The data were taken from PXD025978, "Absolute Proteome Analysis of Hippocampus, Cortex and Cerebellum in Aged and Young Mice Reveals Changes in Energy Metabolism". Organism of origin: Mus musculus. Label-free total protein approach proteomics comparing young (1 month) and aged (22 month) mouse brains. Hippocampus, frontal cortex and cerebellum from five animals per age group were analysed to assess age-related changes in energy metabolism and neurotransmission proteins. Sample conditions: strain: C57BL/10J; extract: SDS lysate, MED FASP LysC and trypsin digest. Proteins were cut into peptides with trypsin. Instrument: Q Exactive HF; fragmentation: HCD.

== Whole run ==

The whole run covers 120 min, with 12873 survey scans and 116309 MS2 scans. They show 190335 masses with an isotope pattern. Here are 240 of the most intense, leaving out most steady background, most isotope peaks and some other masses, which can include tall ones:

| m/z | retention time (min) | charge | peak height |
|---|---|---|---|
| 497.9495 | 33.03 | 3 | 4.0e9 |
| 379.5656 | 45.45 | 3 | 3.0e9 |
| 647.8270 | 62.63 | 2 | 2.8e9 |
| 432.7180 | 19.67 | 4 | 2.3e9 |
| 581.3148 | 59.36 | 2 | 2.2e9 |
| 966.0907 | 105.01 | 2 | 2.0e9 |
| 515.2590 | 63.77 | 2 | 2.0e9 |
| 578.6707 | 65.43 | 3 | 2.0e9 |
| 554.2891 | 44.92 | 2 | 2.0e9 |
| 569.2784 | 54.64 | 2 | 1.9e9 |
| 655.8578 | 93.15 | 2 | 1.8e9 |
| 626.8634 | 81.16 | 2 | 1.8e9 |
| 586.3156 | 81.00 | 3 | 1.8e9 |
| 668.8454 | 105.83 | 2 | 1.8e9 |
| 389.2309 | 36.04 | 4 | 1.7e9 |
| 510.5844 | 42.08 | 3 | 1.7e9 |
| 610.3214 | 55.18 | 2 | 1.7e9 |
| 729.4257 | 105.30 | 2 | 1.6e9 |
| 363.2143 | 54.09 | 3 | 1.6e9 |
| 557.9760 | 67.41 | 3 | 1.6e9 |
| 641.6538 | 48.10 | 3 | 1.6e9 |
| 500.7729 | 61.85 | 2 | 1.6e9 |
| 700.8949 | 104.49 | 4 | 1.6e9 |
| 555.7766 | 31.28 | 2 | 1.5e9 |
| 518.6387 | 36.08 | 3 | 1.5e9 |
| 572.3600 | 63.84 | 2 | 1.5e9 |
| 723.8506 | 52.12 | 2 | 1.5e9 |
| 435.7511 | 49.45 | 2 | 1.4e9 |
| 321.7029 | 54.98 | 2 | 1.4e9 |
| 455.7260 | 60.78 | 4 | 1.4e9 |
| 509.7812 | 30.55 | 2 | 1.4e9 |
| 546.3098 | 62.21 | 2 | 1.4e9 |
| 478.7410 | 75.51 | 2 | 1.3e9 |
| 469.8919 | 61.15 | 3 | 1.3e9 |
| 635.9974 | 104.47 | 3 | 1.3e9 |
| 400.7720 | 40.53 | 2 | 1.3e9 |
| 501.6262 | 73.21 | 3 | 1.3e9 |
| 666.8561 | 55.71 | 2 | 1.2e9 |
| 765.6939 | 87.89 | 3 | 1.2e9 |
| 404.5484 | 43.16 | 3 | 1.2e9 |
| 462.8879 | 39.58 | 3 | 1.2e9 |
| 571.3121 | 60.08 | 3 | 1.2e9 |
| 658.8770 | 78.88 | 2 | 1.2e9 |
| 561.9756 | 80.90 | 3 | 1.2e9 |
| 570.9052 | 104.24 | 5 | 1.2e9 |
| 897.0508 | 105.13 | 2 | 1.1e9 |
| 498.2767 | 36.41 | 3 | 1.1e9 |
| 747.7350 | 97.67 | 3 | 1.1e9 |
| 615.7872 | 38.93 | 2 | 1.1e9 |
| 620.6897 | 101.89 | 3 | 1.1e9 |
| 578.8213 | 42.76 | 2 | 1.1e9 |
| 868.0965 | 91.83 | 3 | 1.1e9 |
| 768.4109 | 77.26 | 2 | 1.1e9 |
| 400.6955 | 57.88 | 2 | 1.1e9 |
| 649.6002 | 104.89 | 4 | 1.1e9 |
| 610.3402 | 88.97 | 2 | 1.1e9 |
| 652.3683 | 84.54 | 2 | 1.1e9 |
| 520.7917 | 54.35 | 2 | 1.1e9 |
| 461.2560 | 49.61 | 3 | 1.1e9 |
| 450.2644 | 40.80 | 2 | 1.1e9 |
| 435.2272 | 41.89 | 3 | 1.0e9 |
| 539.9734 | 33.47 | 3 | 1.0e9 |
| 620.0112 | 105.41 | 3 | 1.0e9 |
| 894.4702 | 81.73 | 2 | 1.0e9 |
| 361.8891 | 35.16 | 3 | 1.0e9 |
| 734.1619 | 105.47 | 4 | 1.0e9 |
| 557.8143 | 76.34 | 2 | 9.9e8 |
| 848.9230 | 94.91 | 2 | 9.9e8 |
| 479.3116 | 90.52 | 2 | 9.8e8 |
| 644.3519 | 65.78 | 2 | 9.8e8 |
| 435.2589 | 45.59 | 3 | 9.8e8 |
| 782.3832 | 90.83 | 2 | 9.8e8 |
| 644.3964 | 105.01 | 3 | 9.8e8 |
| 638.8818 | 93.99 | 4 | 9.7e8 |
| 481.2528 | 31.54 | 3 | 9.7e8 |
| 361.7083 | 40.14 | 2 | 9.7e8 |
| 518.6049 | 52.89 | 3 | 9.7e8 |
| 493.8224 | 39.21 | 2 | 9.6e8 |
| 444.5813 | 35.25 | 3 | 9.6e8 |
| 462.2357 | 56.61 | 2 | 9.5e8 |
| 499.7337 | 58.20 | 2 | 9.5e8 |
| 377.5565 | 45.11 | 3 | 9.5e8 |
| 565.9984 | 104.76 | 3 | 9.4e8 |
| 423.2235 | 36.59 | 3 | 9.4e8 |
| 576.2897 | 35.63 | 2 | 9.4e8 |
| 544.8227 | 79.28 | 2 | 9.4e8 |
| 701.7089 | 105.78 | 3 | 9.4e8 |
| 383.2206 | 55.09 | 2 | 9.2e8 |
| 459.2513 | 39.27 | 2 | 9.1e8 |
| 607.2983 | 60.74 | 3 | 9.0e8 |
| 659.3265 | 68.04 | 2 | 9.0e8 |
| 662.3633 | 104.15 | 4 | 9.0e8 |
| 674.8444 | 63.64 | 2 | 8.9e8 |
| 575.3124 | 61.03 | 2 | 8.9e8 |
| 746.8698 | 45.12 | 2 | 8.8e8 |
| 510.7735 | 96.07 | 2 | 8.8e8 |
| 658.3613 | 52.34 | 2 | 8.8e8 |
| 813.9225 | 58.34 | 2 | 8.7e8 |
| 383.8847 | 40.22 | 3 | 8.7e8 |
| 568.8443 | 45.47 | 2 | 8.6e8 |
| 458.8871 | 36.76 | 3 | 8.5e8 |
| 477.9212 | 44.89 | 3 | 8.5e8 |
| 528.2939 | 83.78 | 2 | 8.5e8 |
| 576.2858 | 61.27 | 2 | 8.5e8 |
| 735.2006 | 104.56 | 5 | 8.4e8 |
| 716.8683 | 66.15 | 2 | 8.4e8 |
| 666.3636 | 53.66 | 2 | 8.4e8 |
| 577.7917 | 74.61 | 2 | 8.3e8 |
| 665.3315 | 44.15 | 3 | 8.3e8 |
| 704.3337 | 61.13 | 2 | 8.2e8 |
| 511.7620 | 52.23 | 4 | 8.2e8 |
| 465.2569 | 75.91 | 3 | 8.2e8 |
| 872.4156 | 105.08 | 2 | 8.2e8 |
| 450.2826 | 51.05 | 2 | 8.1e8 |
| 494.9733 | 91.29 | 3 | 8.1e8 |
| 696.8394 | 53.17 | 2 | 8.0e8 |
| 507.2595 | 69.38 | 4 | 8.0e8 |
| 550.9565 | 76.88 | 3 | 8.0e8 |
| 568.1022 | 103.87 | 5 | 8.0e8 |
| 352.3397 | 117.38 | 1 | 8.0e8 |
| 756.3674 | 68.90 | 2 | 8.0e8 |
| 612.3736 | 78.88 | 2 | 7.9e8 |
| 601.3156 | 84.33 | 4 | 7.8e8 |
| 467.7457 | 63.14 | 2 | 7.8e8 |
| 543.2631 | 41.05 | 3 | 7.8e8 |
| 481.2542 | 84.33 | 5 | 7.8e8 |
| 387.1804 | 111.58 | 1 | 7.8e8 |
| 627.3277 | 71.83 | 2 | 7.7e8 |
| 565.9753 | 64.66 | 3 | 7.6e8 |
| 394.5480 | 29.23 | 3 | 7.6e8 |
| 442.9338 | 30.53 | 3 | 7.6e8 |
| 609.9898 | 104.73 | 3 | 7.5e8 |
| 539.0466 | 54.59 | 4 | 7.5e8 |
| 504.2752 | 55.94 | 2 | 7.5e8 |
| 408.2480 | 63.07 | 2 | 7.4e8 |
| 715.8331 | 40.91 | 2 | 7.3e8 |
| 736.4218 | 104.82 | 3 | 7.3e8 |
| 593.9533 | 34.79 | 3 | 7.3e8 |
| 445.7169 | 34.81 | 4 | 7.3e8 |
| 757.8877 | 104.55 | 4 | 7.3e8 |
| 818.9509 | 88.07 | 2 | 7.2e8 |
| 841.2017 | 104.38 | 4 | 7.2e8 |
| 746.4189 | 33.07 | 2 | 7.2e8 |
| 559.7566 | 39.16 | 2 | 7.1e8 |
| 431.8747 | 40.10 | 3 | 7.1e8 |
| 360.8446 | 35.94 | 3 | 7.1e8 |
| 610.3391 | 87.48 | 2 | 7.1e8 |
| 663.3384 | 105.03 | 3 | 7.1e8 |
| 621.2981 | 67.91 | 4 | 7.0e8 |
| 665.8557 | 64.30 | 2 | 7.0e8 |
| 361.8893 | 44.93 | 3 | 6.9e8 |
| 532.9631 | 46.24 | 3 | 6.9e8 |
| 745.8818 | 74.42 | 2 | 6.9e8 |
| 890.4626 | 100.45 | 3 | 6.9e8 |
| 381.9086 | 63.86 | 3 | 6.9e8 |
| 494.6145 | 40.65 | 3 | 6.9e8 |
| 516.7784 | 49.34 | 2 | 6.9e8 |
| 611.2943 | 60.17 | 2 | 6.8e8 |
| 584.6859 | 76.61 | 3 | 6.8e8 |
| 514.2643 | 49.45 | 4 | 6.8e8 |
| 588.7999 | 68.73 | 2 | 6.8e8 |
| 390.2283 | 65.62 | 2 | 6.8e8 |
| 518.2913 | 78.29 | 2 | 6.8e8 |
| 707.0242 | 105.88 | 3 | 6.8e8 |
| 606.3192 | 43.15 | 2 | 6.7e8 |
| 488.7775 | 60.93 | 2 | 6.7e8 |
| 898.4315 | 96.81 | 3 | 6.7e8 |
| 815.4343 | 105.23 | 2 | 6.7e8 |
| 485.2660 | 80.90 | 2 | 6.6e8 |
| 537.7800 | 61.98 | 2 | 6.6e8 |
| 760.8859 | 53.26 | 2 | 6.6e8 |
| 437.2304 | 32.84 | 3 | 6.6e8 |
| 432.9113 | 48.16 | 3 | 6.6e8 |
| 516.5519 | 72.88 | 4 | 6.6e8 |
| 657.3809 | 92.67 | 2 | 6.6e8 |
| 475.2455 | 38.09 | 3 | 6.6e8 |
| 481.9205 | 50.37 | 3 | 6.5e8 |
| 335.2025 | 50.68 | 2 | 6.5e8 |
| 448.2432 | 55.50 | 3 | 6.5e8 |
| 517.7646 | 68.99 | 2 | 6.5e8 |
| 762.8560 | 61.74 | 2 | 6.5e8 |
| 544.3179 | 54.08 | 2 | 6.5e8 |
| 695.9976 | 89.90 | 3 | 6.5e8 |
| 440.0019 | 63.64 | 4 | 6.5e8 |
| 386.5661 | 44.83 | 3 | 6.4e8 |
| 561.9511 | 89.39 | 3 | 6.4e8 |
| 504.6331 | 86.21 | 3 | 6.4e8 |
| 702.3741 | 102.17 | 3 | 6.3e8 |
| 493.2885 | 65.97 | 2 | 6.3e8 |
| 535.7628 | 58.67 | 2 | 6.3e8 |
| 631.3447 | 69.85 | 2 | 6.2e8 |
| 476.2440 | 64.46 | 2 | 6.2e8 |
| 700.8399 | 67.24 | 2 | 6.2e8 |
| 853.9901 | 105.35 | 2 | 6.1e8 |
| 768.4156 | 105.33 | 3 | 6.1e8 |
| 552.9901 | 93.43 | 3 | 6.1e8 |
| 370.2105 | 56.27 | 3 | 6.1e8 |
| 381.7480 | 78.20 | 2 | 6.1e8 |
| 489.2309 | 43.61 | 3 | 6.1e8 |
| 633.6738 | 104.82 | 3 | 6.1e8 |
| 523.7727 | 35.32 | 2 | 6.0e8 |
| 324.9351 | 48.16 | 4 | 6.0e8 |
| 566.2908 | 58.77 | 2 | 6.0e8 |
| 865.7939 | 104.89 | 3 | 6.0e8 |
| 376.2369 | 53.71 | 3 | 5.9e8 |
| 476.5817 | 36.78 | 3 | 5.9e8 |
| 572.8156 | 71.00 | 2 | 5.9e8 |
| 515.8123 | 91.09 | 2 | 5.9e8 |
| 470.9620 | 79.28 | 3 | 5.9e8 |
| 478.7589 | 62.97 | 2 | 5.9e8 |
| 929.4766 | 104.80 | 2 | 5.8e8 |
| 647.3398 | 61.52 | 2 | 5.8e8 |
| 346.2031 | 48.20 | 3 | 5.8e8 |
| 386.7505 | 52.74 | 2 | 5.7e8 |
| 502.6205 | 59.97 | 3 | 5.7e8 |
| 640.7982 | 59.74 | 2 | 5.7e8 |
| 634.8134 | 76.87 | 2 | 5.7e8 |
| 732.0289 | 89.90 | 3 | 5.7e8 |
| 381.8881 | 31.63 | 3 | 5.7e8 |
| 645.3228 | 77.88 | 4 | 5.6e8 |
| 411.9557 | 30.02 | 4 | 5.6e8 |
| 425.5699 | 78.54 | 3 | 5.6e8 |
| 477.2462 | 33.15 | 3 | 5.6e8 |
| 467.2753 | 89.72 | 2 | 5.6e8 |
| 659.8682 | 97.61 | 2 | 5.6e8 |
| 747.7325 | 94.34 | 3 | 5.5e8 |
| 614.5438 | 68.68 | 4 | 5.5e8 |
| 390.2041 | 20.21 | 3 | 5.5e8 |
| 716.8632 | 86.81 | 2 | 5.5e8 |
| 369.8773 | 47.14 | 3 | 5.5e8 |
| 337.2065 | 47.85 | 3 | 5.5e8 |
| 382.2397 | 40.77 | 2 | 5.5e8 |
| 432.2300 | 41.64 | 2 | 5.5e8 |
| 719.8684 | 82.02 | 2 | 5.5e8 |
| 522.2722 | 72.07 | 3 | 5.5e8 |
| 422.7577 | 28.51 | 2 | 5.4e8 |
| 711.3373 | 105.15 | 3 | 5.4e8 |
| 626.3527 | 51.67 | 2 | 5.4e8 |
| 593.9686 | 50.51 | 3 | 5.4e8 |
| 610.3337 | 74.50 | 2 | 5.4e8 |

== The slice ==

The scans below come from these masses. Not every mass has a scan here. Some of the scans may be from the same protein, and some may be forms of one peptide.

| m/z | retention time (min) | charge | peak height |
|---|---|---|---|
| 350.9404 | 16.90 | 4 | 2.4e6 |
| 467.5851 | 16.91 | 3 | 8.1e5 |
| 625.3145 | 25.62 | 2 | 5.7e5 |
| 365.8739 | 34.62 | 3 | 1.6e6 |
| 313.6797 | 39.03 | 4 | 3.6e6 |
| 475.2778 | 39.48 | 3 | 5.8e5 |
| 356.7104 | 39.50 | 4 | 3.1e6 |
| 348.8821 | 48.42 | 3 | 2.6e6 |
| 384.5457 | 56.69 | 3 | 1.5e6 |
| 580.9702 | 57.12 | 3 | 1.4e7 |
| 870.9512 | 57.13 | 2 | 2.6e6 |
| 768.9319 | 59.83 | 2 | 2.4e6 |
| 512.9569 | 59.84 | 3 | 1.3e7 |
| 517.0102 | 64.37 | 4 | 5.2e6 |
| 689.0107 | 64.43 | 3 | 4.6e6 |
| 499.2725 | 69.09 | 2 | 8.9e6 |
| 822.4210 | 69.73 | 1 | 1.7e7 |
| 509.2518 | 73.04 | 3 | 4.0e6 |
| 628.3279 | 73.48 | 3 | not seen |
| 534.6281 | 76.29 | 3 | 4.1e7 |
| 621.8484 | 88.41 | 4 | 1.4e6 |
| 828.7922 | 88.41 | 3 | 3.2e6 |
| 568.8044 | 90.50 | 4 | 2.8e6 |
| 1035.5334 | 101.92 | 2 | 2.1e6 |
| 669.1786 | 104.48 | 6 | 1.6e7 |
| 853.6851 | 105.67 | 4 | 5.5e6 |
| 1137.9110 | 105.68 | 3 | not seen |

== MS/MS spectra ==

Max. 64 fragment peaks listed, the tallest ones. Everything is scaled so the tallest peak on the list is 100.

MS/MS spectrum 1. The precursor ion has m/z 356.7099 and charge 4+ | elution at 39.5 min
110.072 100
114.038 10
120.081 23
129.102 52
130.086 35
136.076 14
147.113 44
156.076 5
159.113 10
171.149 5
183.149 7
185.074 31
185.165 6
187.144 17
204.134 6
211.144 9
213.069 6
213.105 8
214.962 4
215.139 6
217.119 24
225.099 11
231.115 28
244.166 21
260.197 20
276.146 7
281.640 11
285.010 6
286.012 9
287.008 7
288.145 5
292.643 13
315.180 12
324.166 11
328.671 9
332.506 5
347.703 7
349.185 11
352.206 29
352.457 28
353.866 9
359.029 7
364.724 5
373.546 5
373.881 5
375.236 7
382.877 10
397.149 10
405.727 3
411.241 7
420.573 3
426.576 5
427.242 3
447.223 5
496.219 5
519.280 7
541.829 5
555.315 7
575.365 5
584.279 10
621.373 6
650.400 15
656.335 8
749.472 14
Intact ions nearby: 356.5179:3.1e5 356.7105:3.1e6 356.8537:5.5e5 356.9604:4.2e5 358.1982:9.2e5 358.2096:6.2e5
Best hit: HSVHTLVFRSLK
Match probability: 99%
Could also be: nothing close
From: Pleiotropic regulator 1 (Plrg1, Q922V4)
Annotation: 110.072 (imm(H)), 120.081 (imm(F)), 129.102 (y1-H2O), 130.086 (y1-NH3), 147.113 (y1), 187.144 (int TL-CO), 215.139 (int TL), 225.099 (b2), 231.115 (b4++), 260.197 (y2), 281.640 (b5++), 324.166 (b3), 352.206 (precursor-H2O++++), 352.457 (precursor-NH3++++), 375.236 (y6++), 426.576 (b11+++), 541.829 (y9-H2O++), 650.400 (y5), 749.472 (y6)

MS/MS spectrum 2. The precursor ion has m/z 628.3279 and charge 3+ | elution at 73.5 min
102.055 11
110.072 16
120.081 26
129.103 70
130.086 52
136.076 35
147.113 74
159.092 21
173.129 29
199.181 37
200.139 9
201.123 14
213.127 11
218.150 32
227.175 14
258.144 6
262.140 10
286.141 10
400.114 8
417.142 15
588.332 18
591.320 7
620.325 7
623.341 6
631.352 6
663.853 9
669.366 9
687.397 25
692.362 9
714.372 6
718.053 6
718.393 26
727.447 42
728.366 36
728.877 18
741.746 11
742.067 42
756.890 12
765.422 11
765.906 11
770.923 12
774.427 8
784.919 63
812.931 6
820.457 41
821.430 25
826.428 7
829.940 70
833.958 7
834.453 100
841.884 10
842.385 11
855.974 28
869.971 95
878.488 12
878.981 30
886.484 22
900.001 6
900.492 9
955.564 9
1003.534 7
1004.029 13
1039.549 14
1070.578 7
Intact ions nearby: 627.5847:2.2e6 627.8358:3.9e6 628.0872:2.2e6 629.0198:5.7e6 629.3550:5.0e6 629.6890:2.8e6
Best hit: RNFVAVYDGSSAIENLK
Match probability: 90%
Could also be: nothing close
From: Neuropilin and tolloid-like protein 2 (Neto2, Q8BNJ6)
Annotation: 102.055 (imm(E)), 120.081 (imm(F)), 129.103 (y1-H2O), 130.086 (y1-NH3), 136.076 (imm(Y)), 147.113 (y1), 588.332 (b5), 687.397 (b6), 774.427 (y7), 900.492 (y9-H2O)

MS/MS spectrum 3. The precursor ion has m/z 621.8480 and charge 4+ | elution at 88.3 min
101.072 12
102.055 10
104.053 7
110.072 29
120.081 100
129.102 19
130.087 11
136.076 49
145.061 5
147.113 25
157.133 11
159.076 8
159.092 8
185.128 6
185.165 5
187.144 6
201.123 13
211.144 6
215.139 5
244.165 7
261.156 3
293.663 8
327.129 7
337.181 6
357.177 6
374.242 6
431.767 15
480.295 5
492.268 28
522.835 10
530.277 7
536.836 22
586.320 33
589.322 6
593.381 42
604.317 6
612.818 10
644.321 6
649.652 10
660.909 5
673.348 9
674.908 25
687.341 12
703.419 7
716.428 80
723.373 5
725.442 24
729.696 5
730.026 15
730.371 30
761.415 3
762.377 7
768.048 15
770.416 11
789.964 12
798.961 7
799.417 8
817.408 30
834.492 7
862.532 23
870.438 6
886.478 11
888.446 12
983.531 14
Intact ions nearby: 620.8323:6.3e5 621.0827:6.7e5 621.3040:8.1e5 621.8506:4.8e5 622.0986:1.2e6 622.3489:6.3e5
Best hit: SVRAVVLHPLLYTFASGSPDNIK
Match probability: 99%
Could also be: nothing close
From: Pleiotropic regulator 1 (Plrg1, Q922V4)
Annotation: 110.072 (imm(H)), 120.081 (imm(F)), 129.102 (y1-H2O), 130.087 (y1-NH3), 136.076 (imm(Y)), 145.061 (int SG), 147.113 (y1), 159.076 (int AS), 211.144 (int PL), 293.663 (y5++), 327.129 (int PDN), 337.181 (y6++), 357.177 (y7-NH3++), 374.242 (y3), 431.767 (b8++), 480.295 (b9++), 536.836 (b10++), 586.320 (y5), 593.381 (b11++), 673.348 (y6), 674.908 (b12++), 716.428 (b13-H2O++), 725.442 (b13++), 730.371 (y7), 789.964 (b14-H2O++), 798.961 (b14++), 817.408 (y8), 834.492 (b15++), 862.532 (b8), 870.438 (y9-H2O), 888.446 (y9)

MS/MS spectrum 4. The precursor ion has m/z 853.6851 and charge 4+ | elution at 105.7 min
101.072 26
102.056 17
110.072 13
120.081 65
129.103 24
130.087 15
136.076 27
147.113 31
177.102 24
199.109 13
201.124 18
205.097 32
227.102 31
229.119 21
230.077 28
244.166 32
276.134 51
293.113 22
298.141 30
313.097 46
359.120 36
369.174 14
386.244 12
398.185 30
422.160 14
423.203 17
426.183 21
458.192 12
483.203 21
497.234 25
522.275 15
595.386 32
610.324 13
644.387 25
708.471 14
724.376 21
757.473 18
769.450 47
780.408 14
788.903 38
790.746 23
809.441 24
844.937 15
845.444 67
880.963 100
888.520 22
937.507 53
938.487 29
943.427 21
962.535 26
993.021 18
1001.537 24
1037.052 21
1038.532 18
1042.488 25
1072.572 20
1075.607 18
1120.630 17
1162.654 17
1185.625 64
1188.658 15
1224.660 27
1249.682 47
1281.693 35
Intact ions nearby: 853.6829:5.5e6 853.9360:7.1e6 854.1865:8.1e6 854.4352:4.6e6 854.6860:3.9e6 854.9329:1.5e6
Best hit: GFAFVEYEVPEAAQLALEQMNSVMLGGRNIK
Match probability: 99%
Could also be: nothing close
From: Poly(U)-binding-splicing factor PUF60 (Puf60, Q3UEB3)
Annotation: 101.072 (imm(Q)), 102.056 (imm(E)), 120.081 (imm(F)), 129.103 (y1-H2O), 130.087 (y1-NH3), 136.076 (imm(Y)), 147.113 (y1), 177.102 (a2), 199.109 (int PE-CO), 201.124 (int VE-CO), 205.097 (b2), 227.102 (int PE), 229.119 (int VE), 276.134 (b3), 293.113 (int EY), 298.141 (int PEA), 422.160 (int EYE), 423.203 (b4), 497.234 (int PEAAQ), 522.275 (b5), 610.324 (int PEAAQL), 644.387 (y6), 724.376 (y13++), 757.473 (y7), 788.903 (y14++), 790.746 (y22+++), 845.444 (y15++), 880.963 (y16++), 888.520 (y8), 937.507 (y17++), 943.427 (b8), 993.021 (y18-NH3++), 1001.537 (y18++), 1037.052 (y19++), 1042.488 (b9), 1072.572 (y20++), 1185.625 (y22++), 1188.658 (y11)

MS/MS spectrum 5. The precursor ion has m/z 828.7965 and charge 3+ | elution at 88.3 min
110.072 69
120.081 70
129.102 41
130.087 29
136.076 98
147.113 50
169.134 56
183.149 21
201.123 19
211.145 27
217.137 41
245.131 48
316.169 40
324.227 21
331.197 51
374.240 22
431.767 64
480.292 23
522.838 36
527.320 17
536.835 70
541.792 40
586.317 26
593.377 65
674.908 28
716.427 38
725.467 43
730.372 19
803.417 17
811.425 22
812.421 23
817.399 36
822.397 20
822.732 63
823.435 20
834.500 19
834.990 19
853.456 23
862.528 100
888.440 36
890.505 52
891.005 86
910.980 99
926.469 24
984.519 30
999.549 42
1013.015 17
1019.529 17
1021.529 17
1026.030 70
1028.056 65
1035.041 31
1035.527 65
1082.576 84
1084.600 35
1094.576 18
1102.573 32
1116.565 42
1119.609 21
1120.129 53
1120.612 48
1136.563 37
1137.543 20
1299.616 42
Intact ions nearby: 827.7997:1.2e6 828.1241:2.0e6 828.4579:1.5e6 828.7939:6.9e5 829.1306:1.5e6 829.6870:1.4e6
The same neutral mass as scan 3, at another charge and at about the same time. The peaks in common include scan 3's b11++, b12++, y1, y3, y5, y7, y8 and y9.
Best hit: SVRAVVLHPLLYTFASGSPDNIK
Match probability: 99%
Could also be: nothing close
From: Pleiotropic regulator 1 (Plrg1, Q922V4)
Annotation: 110.072 (imm(H)), 120.081 (imm(F)), 129.102 (y1-H2O), 130.087 (y1-NH3), 136.076 (imm(Y)), 147.113 (y1), 183.149 (int PL-CO), 211.145 (int PL), 324.227 (int PLL), 374.240 (y3), 431.767 (b8++), 480.292 (b9++), 536.835 (b10++), 586.317 (y5), 593.377 (b11++), 674.908 (b12++), 716.427 (b13-H2O++), 725.467 (b7), 730.372 (y7), 803.417 (y15-NH3++), 817.399 (y8), 862.528 (b8), 888.440 (y9), 1136.563 (y11), 1299.616 (y12)

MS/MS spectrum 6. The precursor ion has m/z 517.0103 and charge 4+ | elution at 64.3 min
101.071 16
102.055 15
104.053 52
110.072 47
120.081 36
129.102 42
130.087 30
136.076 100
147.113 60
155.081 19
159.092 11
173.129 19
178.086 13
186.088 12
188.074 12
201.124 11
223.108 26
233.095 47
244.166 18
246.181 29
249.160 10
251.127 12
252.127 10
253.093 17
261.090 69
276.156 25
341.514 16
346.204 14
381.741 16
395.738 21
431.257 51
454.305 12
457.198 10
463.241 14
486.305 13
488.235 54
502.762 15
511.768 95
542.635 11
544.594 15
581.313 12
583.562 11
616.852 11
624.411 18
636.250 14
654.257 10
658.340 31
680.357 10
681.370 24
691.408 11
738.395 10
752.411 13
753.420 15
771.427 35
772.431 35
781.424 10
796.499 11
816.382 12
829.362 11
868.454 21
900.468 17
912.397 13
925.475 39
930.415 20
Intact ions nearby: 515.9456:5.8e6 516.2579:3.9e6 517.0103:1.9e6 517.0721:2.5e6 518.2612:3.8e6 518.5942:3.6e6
Best hit: WLHDYNTLPGSSIDRYK
Match probability: 99%
Could also be: nothing close
From: ATP synthase subunit s, mitochondrial (Dmac2l, Q9CRA7)
Annotation: 110.072 (imm(H)), 129.102 (y1-H2O), 130.087 (y1-NH3), 136.076 (imm(Y)), 147.113 (y1), 159.092 (imm(W)), 341.514 (y9+++), 457.198 (b7-NH3++), 463.241 (y8++), 502.762 (y9-H2O++), 511.768 (y9++), 781.424 (y6), 829.362 (b6), 868.454 (y7), 912.397 (b7-H2O), 925.475 (y8), 930.415 (b7)

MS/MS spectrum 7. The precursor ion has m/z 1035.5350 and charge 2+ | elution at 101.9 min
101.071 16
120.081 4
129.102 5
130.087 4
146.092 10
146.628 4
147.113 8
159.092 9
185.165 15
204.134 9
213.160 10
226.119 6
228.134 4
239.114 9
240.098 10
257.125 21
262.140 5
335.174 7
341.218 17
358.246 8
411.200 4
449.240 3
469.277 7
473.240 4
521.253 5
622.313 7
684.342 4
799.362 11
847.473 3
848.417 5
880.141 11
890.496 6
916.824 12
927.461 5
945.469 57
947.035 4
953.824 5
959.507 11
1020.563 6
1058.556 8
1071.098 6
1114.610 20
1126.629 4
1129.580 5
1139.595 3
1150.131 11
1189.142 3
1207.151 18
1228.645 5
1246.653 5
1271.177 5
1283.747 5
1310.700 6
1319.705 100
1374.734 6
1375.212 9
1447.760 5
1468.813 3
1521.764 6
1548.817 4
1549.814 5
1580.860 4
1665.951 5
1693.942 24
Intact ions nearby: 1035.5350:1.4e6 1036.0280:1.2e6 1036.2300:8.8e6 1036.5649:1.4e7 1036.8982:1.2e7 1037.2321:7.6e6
Best hit: STLFVPRLPDSYATWMGK isolated at M+1
Match probability: 90%
Could also be: nothing close
From: Xaa-Pro dipeptidase (Pepd, Q11136)
Annotation: 120.081 (imm(F)), 129.102 (y1-H2O), 130.087 (y1-NH3), 147.113 (y1), 159.092 (imm(W)), 204.134 (y2), 335.174 (y3), 449.240 (b4), 521.253 (y4), 1126.629 (b10), 1447.760 (b13), 1521.764 (y13), 1548.817 (b14), 1549.814 (b14 isotope)

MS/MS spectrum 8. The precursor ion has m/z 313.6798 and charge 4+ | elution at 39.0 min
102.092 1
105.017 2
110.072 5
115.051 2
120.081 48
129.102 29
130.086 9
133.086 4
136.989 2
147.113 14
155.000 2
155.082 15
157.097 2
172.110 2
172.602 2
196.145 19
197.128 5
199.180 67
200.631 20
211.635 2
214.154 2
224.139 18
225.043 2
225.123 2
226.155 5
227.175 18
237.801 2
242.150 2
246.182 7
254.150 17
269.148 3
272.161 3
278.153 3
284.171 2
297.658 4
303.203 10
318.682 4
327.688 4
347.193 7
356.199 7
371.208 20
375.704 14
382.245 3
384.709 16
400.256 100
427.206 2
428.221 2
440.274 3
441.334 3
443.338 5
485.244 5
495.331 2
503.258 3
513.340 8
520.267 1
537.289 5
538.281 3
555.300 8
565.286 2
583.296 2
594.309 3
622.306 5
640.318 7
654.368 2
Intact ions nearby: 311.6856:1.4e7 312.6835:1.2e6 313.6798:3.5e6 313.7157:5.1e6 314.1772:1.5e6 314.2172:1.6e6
Best hit: YLFLSDLPGVK
Match probability: 99%
Could also be: nothing close
From: ATP synthase subunit s, mitochondrial (Dmac2l, Q9CRA7)
Annotation: 120.081 (imm(F)), 129.102 (y1-H2O), 130.086 (y1-NH3), 147.113 (y1), 200.631 (y4++), 246.182 (y2), 254.150 (int PGV), 303.203 (y3), 382.245 (y4-H2O), 400.256 (y4), 513.340 (y5)

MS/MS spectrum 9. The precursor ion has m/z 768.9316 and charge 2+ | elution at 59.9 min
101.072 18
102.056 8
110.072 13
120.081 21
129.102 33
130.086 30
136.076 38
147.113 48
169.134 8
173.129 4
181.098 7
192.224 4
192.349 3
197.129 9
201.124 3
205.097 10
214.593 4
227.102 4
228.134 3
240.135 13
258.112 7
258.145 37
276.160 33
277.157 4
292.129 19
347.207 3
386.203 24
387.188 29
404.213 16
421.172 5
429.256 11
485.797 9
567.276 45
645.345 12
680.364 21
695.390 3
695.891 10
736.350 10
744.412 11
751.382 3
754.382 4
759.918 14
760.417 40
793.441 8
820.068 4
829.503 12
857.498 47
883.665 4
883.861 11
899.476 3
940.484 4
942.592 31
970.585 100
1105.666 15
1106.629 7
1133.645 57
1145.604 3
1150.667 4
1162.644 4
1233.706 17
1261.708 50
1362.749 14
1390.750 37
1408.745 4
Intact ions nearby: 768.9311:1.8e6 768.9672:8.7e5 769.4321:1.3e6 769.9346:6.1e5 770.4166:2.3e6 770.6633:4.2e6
Best hit: FGAVNRVIIYQEK
Match probability: 98%
Could also be: nothing close
From: Poly(U)-binding-splicing factor PUF60 (Puf60, Q3UEB3)
Annotation: 101.072 (imm(Q)), 102.056 (imm(E)), 120.081 (imm(F)), 129.102 (y1-H2O), 130.086 (y1-NH3), 136.076 (imm(Y)), 147.113 (y1), 205.097 (b2), 228.134 (int GAV), 258.145 (y2-H2O), 276.160 (y2), 277.157 (int IY), 292.129 (int YQ), 386.203 (y3-H2O), 387.188 (y3-NH3), 404.213 (y3), 421.172 (int YQE), 429.256 (b8++), 485.797 (b9++), 567.276 (y4), 645.345 (b6), 680.364 (y5), 695.390 (y12++), 695.891 (b12++), 744.412 (b7), 759.918 (precursor-H2O++), 760.417 (precursor-NH3++), 793.441 (y6), 829.503 (a8), 857.498 (b8), 942.592 (a9), 970.585 (b9), 1133.645 (b10), 1162.644 (y9), 1233.706 (a11), 1261.708 (b11), 1362.749 (a12), 1390.750 (b12)

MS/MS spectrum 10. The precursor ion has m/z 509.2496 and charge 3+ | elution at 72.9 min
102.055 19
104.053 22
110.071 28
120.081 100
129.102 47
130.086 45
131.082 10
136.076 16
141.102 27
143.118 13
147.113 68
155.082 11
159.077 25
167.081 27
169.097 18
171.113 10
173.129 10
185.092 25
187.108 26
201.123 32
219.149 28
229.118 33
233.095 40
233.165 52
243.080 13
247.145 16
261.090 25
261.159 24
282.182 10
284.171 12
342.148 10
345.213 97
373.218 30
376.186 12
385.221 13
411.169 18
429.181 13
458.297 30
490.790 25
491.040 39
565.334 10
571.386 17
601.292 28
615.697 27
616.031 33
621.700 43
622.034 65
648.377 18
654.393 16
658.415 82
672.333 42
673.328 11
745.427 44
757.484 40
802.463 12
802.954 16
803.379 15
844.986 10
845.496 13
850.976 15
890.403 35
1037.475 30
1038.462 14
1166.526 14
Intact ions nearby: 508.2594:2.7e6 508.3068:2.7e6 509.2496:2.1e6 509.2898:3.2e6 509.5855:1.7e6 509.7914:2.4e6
Best hit: IFVEFSMASETHK
Match probability: 99%
Could also be: nothing close
From: Poly(U)-binding-splicing factor PUF60 (Puf60, Q3UEB3)
Annotation: 102.055 (imm(E)), 104.053 (imm(M)), 110.071 (imm(H)), 120.081 (imm(F)), 129.102 (y1-H2O), 130.086 (y1-NH3), 147.113 (y1), 233.165 (a2), 261.159 (b2), 284.171 (y2), 376.186 (int FVE), 385.221 (y3), 601.292 (y5), 672.333 (y6), 803.379 (y7), 890.403 (y8), 1037.475 (y9), 1166.526 (y10)

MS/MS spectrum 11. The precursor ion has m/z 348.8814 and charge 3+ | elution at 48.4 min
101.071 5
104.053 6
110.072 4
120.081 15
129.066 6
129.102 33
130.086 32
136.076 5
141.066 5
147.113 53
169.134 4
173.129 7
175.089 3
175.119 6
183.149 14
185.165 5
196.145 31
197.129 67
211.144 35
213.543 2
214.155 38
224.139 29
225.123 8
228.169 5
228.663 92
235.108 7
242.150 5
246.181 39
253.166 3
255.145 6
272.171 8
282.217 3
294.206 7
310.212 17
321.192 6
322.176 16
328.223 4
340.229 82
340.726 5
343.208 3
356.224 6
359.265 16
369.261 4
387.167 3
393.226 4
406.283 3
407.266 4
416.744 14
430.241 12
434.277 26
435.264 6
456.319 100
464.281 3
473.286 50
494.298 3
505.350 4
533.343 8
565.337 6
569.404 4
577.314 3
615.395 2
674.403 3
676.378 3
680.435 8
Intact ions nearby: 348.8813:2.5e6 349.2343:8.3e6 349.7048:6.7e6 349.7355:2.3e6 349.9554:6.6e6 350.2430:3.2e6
Best hit: VLRVFSAPR
Match probability: 90%
Could also be: nothing close
From: Elongator complex protein 2 (Elp2, Q91WG4)
Annotation: 120.081 (imm(F)), 175.119 (y1), 185.165 (a2), 255.145 (y2-NH3), 272.171 (y2), 343.208 (y3), 369.261 (b3), 416.744 (y7++), 430.241 (y4), 464.281 (y8-H2O++), 473.286 (y8++), 577.314 (y5), 615.395 (b5), 676.378 (y6)

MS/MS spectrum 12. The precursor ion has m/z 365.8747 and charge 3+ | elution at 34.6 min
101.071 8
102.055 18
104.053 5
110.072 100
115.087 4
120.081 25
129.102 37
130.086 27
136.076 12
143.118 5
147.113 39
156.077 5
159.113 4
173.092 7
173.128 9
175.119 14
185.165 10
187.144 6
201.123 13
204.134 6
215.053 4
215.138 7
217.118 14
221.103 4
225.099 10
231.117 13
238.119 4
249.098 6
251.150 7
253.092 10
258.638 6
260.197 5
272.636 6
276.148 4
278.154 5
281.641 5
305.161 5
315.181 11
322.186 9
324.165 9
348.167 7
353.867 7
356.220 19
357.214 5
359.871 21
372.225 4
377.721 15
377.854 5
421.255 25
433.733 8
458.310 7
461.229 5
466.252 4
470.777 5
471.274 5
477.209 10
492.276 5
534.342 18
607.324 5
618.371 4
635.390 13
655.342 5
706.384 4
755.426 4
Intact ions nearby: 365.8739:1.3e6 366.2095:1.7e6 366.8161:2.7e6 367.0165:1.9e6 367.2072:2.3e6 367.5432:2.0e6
Against scan 1, this peptide measures about 328.21 Da lighter. Shared peaks include scan 1's b2, b3, b4++ and b5++. Shifted by that mass: that scan's y5 to 322.186 (y2 here), y6 to 421.255 (y3 here).
Best hit: HSVHTLVFR
Match probability: 99%
Could also be: nothing close
From: Pleiotropic regulator 1 (Plrg1, Q922V4)
Annotation: 110.072 (imm(H)), 120.081 (imm(F)), 175.119 (y1), 187.144 (int TL-CO), 215.138 (int TL), 225.099 (b2), 231.117 (b4++), 272.636 (b5-H2O++), 281.641 (b5++), 305.161 (y2-NH3), 322.186 (y2), 324.165 (b3), 359.871 (precursor-H2O+++), 377.721 (y6-H2O++), 421.255 (y3), 461.229 (b4), 470.777 (y8-H2O++), 471.274 (y8-H2O++ isotope), 534.342 (y4), 635.390 (y5), 755.426 (y6-NH3)

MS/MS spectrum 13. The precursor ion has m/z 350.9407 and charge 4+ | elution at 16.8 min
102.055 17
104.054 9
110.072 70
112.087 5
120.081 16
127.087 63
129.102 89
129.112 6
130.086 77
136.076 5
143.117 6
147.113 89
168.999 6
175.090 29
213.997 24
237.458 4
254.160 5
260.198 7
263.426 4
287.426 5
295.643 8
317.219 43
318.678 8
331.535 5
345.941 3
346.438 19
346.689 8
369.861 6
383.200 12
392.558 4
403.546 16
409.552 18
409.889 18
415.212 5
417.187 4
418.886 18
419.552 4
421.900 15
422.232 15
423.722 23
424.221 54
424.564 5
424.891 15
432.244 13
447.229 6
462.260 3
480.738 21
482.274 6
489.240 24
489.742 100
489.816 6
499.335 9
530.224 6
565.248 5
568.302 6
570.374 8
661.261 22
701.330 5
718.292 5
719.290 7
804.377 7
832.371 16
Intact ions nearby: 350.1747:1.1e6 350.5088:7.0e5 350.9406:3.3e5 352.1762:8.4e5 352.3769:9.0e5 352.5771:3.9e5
Best hit: HTRLAGEERGFK
Match probability: 98%
Could also be: nothing close
From: Bcl-2-associated transcription factor 1 (Bclaf1, Q8K019)
Annotation: 102.055 (imm(E)), 110.072 (imm(H)), 112.087 (imm(R-NH3)), 120.081 (imm(F)), 129.102 (y1-H2O), 129.112 (imm(R)), 130.086 (y1-NH3), 147.113 (y1), 254.160 (y4++), 318.678 (b6++), 346.438 (precursor-H2O++++), 346.689 (precursor-NH3++++), 369.861 (b10+++), 383.200 (b7++), 418.886 (b11+++), 421.900 (y11+++), 422.232 (y11+++ isotope), 447.229 (y8++)

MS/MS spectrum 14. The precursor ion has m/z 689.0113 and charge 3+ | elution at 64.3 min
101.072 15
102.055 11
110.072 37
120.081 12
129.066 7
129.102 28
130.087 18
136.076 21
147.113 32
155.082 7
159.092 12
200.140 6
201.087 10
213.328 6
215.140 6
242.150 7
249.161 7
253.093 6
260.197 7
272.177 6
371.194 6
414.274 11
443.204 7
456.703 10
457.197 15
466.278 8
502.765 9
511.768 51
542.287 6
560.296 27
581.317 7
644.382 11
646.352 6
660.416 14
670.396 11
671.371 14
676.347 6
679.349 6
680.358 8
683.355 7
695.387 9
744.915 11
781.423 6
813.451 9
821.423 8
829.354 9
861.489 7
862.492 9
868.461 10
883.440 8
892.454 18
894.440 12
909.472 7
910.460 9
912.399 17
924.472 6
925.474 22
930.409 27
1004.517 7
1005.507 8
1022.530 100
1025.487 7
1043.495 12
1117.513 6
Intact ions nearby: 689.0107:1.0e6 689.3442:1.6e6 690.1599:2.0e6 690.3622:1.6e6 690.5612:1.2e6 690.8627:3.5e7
Same neutral mass as scan 6, at another charge and at about the same time. The peaks in common include that scan's b7, y1, y6, y7, y8 and y9++.
Best hit: WLHDYNTLPGSSIDRYK
Match probability: 99%
Could also be: nothing close
From: ATP synthase subunit s, mitochondrial (Dmac2l, Q9CRA7)
Annotation: 110.072 (imm(H)), 129.102 (y1-H2O), 130.087 (y1-NH3), 136.076 (imm(Y)), 147.113 (y1), 155.082 (int PG), 159.092 (imm(W)), 215.140 (int TL), 253.093 (int HD), 272.177 (a2), 456.703 (b7-H2O++), 457.197 (b7-NH3++), 466.278 (y3), 502.765 (y9-H2O++), 511.768 (y9++), 781.423 (y6), 868.461 (y7), 912.399 (b7-H2O), 925.474 (y8), 930.409 (b7), 1004.517 (y9-H2O), 1005.507 (y9-NH3), 1022.530 (y9), 1025.487 (b8-H2O), 1043.495 (b8)

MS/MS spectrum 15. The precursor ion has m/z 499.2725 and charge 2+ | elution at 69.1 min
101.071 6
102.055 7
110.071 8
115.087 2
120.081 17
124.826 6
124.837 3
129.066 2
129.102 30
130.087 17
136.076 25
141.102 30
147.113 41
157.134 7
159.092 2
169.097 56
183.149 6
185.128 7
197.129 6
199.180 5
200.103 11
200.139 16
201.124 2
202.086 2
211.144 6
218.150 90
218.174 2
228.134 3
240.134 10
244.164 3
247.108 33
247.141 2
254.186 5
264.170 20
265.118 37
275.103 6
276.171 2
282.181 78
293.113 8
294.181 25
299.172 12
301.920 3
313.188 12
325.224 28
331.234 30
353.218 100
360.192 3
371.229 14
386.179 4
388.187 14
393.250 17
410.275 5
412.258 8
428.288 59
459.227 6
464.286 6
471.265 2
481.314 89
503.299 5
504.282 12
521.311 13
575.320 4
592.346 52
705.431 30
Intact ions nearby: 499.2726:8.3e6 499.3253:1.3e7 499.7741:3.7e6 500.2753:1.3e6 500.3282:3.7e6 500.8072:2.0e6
Best hit: EYLAQVFK
Match probability: 99%
Could also be: nothing close
From: ATP synthase subunit s, mitochondrial (Dmac2l, Q9CRA7)
Annotation: 101.071 (imm(Q)), 102.055 (a1), 120.081 (imm(F)), 129.102 (y1-H2O), 130.087 (y1-NH3), 136.076 (imm(Y)), 147.113 (y1), 265.118 (a2), 275.103 (b2-H2O), 276.171 (y2-H2O), 293.113 (b2), 294.181 (y2), 299.172 (int AQV), 313.188 (int LAQ), 353.218 (y6++), 388.187 (b3-H2O), 393.250 (y3), 412.258 (int LAQV), 459.227 (b4-H2O), 503.299 (y4-H2O), 504.282 (y4-NH3), 521.311 (y4), 575.320 (y5-NH3), 592.346 (y5), 705.431 (y6)

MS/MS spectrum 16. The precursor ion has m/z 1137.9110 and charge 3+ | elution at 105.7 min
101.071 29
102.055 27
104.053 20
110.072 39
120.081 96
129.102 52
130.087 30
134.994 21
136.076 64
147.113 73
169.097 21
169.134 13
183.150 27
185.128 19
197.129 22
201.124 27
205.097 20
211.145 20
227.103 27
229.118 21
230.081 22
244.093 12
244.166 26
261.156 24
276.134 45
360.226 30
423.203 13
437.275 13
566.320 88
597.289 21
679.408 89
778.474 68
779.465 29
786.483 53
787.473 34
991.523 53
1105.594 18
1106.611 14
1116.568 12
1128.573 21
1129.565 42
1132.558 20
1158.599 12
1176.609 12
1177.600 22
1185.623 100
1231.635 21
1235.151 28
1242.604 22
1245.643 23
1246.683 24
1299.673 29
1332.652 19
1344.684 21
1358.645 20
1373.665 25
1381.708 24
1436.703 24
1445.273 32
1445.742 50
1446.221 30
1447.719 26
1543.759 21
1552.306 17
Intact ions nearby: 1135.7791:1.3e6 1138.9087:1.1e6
Same neutral mass as scan 4, at another charge and at about the same time. The peaks in common include that scan's b2, b3, b4, y1 and y22++.
Best hit: GFAFVEYEVPEAAQLALEQMNSVMLGGRNIK
Match probability: 90%
Could also be: nothing close
From: Poly(U)-binding-splicing factor PUF60 (Puf60, Q3UEB3)
Annotation: 101.071 (imm(Q)), 102.055 (imm(E)), 104.053 (imm(M)), 120.081 (imm(F)), 129.102 (y1-H2O), 130.087 (y1-NH3), 136.076 (imm(Y)), 147.113 (y1), 205.097 (b2), 276.134 (b3), 423.203 (b4), 1128.573 (y21-NH3++), 1176.609 (y22-H2O++), 1185.623 (y22++), 1235.151 (y23++), 1299.673 (y24++)

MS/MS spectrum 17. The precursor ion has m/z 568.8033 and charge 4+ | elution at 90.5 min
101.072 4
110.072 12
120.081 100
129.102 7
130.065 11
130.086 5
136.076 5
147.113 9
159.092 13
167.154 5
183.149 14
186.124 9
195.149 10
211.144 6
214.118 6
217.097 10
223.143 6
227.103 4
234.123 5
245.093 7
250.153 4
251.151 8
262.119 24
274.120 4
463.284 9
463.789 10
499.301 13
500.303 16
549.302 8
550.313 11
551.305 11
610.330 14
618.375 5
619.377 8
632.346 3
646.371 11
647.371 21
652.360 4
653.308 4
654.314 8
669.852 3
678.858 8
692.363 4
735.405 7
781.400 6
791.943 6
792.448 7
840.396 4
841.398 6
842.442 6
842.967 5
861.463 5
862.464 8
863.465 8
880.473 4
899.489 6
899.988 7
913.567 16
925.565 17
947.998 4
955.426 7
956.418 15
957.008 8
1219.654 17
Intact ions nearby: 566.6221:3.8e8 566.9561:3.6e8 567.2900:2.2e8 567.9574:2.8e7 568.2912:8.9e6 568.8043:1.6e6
Best hit: FNVNNTILHPEIVECRVFK
Match probability: 99%
Could also be: nothing close
From: Xaa-Pro dipeptidase (Pepd, Q11136)
Annotation: 110.072 (imm(H)), 120.081 (imm(F)), 129.102 (y1-H2O), 130.086 (y1-NH3), 147.113 (y1), 234.123 (a2), 245.093 (b2-NH3), 262.119 (b2), 610.330 (y10++), 652.360 (y5), 669.852 (y11-H2O++), 678.858 (y11++), 735.405 (y12++), 781.400 (y6), 791.943 (y13++), 792.448 (y13++ isotope), 862.464 (y7-H2O), 863.465 (y7-H2O isotope), 880.473 (y7), 899.489 (y15++), 899.988 (y15++ isotope), 947.998 (y16-NH3++), 1219.654 (y10)

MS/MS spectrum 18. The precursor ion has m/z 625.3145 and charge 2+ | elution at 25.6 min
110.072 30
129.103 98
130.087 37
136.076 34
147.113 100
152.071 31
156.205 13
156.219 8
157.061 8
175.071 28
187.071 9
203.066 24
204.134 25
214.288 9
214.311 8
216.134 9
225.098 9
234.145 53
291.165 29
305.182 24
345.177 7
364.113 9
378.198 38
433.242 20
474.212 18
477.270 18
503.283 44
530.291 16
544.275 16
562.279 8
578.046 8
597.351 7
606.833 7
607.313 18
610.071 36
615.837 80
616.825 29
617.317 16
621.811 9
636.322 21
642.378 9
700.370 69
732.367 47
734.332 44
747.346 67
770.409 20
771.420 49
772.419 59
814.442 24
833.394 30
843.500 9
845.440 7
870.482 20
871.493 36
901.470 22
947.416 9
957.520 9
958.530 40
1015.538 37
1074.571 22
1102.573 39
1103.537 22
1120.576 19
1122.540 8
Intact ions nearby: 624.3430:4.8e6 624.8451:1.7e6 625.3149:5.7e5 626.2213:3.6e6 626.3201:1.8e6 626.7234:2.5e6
Best hit: SCTLARDPTTGK
Match probability: 99%
Could also be: nothing close
From: Poly(U)-binding-splicing factor PUF60 (Puf60, Q3UEB3)
Annotation: 129.103 (y1-H2O), 130.087 (y1-NH3), 147.113 (y1), 204.134 (y2), 305.182 (y3), 503.283 (y5), 530.291 (y10++), 747.346 (b7), 845.440 (y8), 958.530 (y9)

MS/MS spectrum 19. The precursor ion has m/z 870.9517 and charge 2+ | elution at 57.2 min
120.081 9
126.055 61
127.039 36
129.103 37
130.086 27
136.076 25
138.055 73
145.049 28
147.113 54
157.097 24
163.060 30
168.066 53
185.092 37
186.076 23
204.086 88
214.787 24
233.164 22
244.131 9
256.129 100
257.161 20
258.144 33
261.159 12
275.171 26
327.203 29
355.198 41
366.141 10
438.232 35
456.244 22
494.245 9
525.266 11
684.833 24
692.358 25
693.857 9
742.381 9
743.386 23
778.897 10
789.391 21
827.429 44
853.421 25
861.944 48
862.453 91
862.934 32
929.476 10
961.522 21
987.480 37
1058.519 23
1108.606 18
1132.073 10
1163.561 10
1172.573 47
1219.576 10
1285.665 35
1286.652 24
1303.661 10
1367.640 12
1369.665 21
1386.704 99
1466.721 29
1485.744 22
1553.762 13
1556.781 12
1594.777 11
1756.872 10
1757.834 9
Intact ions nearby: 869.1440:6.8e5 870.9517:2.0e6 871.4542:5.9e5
Best hit: SPAVTLNERFTSYQK
Match probability: 99%
Could also be: nothing close
From: Bcl-2-associated transcription factor 1 (Bclaf1, Q8K019)
Annotation: 120.081 (imm(F)), 129.103 (y1-H2O), 130.086 (y1-NH3), 136.076 (imm(Y)), 147.113 (y1), 157.097 (a2), 185.092 (b2), 256.129 (b3), 257.161 (y2-H2O), 258.144 (y2-NH3), 275.171 (y2), 327.203 (a4), 355.198 (b4), 438.232 (y3), 456.244 (b5), 525.266 (y4), 693.857 (y11++), 743.386 (y12++), 778.897 (y13++), 789.391 (b14-NH3++), 827.429 (y14++), 861.944 (precursor-H2O++), 862.453 (precursor-H2O++ isotope), 929.476 (y7), 1058.519 (y8), 1172.573 (y9), 1285.665 (y10), 1286.652 (b12-NH3), 1303.661 (b12), 1369.665 (y11-NH3), 1386.704 (y11), 1466.721 (b13), 1485.744 (y12), 1556.781 (y13), 1594.777 (b14)

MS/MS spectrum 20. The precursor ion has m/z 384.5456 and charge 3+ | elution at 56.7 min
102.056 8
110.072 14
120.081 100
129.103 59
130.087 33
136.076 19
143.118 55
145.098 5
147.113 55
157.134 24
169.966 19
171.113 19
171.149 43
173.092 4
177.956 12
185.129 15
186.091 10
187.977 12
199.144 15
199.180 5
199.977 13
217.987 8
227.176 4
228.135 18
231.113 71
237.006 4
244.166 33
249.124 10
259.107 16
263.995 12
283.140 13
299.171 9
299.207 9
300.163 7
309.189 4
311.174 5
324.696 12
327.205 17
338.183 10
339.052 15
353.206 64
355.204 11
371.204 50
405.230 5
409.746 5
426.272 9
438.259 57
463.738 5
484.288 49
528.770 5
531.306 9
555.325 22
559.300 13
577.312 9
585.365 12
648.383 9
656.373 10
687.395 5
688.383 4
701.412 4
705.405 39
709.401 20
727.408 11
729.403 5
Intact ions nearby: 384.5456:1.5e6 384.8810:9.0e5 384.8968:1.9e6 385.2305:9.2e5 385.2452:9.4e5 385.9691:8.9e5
Best hit: EFGLGPRTFK
Match probability: 95%
Could also be: nothing close
From: GPALPP motifs-containing protein 1 (Gpalpp1, Q69ZC8)
Annotation: 102.056 (a1), 120.081 (imm(F)), 129.103 (y1-H2O), 130.087 (y1-NH3), 147.113 (y1), 228.135 (int GLG), 249.124 (a2), 259.107 (b2-H2O), 324.696 (y5++), 353.206 (y6++), 409.746 (y7++), 438.259 (y8++), 648.383 (y5), 687.395 (y6-H2O), 688.383 (y6-NH3), 705.405 (y6)

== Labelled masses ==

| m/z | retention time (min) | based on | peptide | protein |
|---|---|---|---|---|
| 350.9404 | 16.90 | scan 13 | HTRLAGEERGFK | Bclaf1 |
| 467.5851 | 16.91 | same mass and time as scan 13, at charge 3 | HTRLAGEERGFK | Bclaf1 |
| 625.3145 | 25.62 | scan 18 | SCTLARDPTTGK | Puf60 |
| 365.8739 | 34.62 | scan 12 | HSVHTLVFR | Plrg1 |
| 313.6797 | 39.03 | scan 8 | YLFLSDLPGVK | Dmac2l |
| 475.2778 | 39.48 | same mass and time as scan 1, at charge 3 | HSVHTLVFRSLK | Plrg1 |
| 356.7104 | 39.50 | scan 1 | HSVHTLVFRSLK | Plrg1 |
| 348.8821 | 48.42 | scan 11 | VLRVFSAPR | Elp2 |
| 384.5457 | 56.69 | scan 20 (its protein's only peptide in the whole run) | EFGLGPRTFK | Gpalpp1 (rests on one peptide) |
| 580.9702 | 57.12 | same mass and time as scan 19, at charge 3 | SPAVTLNERFTSYQK | Bclaf1 |
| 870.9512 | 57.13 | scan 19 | SPAVTLNERFTSYQK | Bclaf1 |
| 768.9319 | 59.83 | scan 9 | FGAVNRVIIYQEK | Puf60 |
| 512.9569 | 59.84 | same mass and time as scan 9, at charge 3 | FGAVNRVIIYQEK | Puf60 |
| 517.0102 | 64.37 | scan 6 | WLHDYNTLPGSSIDRYK | Dmac2l |
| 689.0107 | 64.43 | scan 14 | WLHDYNTLPGSSIDRYK | Dmac2l |
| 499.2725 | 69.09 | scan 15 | EYLAQVFK | Dmac2l |
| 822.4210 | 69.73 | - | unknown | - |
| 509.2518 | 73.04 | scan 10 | IFVEFSMASETHK | Puf60 |
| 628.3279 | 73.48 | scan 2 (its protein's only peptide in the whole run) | RNFVAVYDGSSAIENLK | Neto2 (rests on one peptide) |
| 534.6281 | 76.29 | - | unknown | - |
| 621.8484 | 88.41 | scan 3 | SVRAVVLHPLLYTFASGSPDNIK | Plrg1 |
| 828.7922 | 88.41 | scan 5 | SVRAVVLHPLLYTFASGSPDNIK | Plrg1 |
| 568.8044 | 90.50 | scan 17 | FNVNNTILHPEIVECRVFK | Pepd |
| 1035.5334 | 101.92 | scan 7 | STLFVPRLPDSYATWMGK isolated at M+1 | Pepd |
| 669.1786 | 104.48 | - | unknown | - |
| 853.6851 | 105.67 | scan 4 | GFAFVEYEVPEAAQLALEQMNSVMLGGRNIK | Puf60 |
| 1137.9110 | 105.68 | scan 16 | GFAFVEYEVPEAAQLALEQMNSVMLGGRNIK | Puf60 |

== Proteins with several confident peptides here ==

- Scans 1, 3, 5 and 12: 3 peptides of Pleiotropic regulator 1 (Plrg1, Q922V4). These scans cover residues 8-19 and 373-395 of its 513 residues.
- Scans 4, 9, 10, 16 and 18: 4 peptides of Poly(U)-binding-splicing factor PUF60 (Puf60, Q3UEB3). These scans cover residues 176-206, 259-270, 495-507 and 520-532 of its 564 residues.
- Scans 6, 8, 14 and 15: 3 peptides of ATP synthase subunit s, mitochondrial (Dmac2l, Q9CRA7). These scans cover residues 70-86, 167-177 and 180-187 of its 200 residues.
- Scans 7 and 17: 2 peptides of Xaa-Pro dipeptidase (Pepd, Q11136). These scans cover residues 93-110 and 169-187 of its 493 residues.
- Scans 13 and 19: 2 peptides of Bcl-2-associated transcription factor 1 (Bclaf1, Q8K019). These scans cover residues 621-635 and 663-674 of its 919 residues.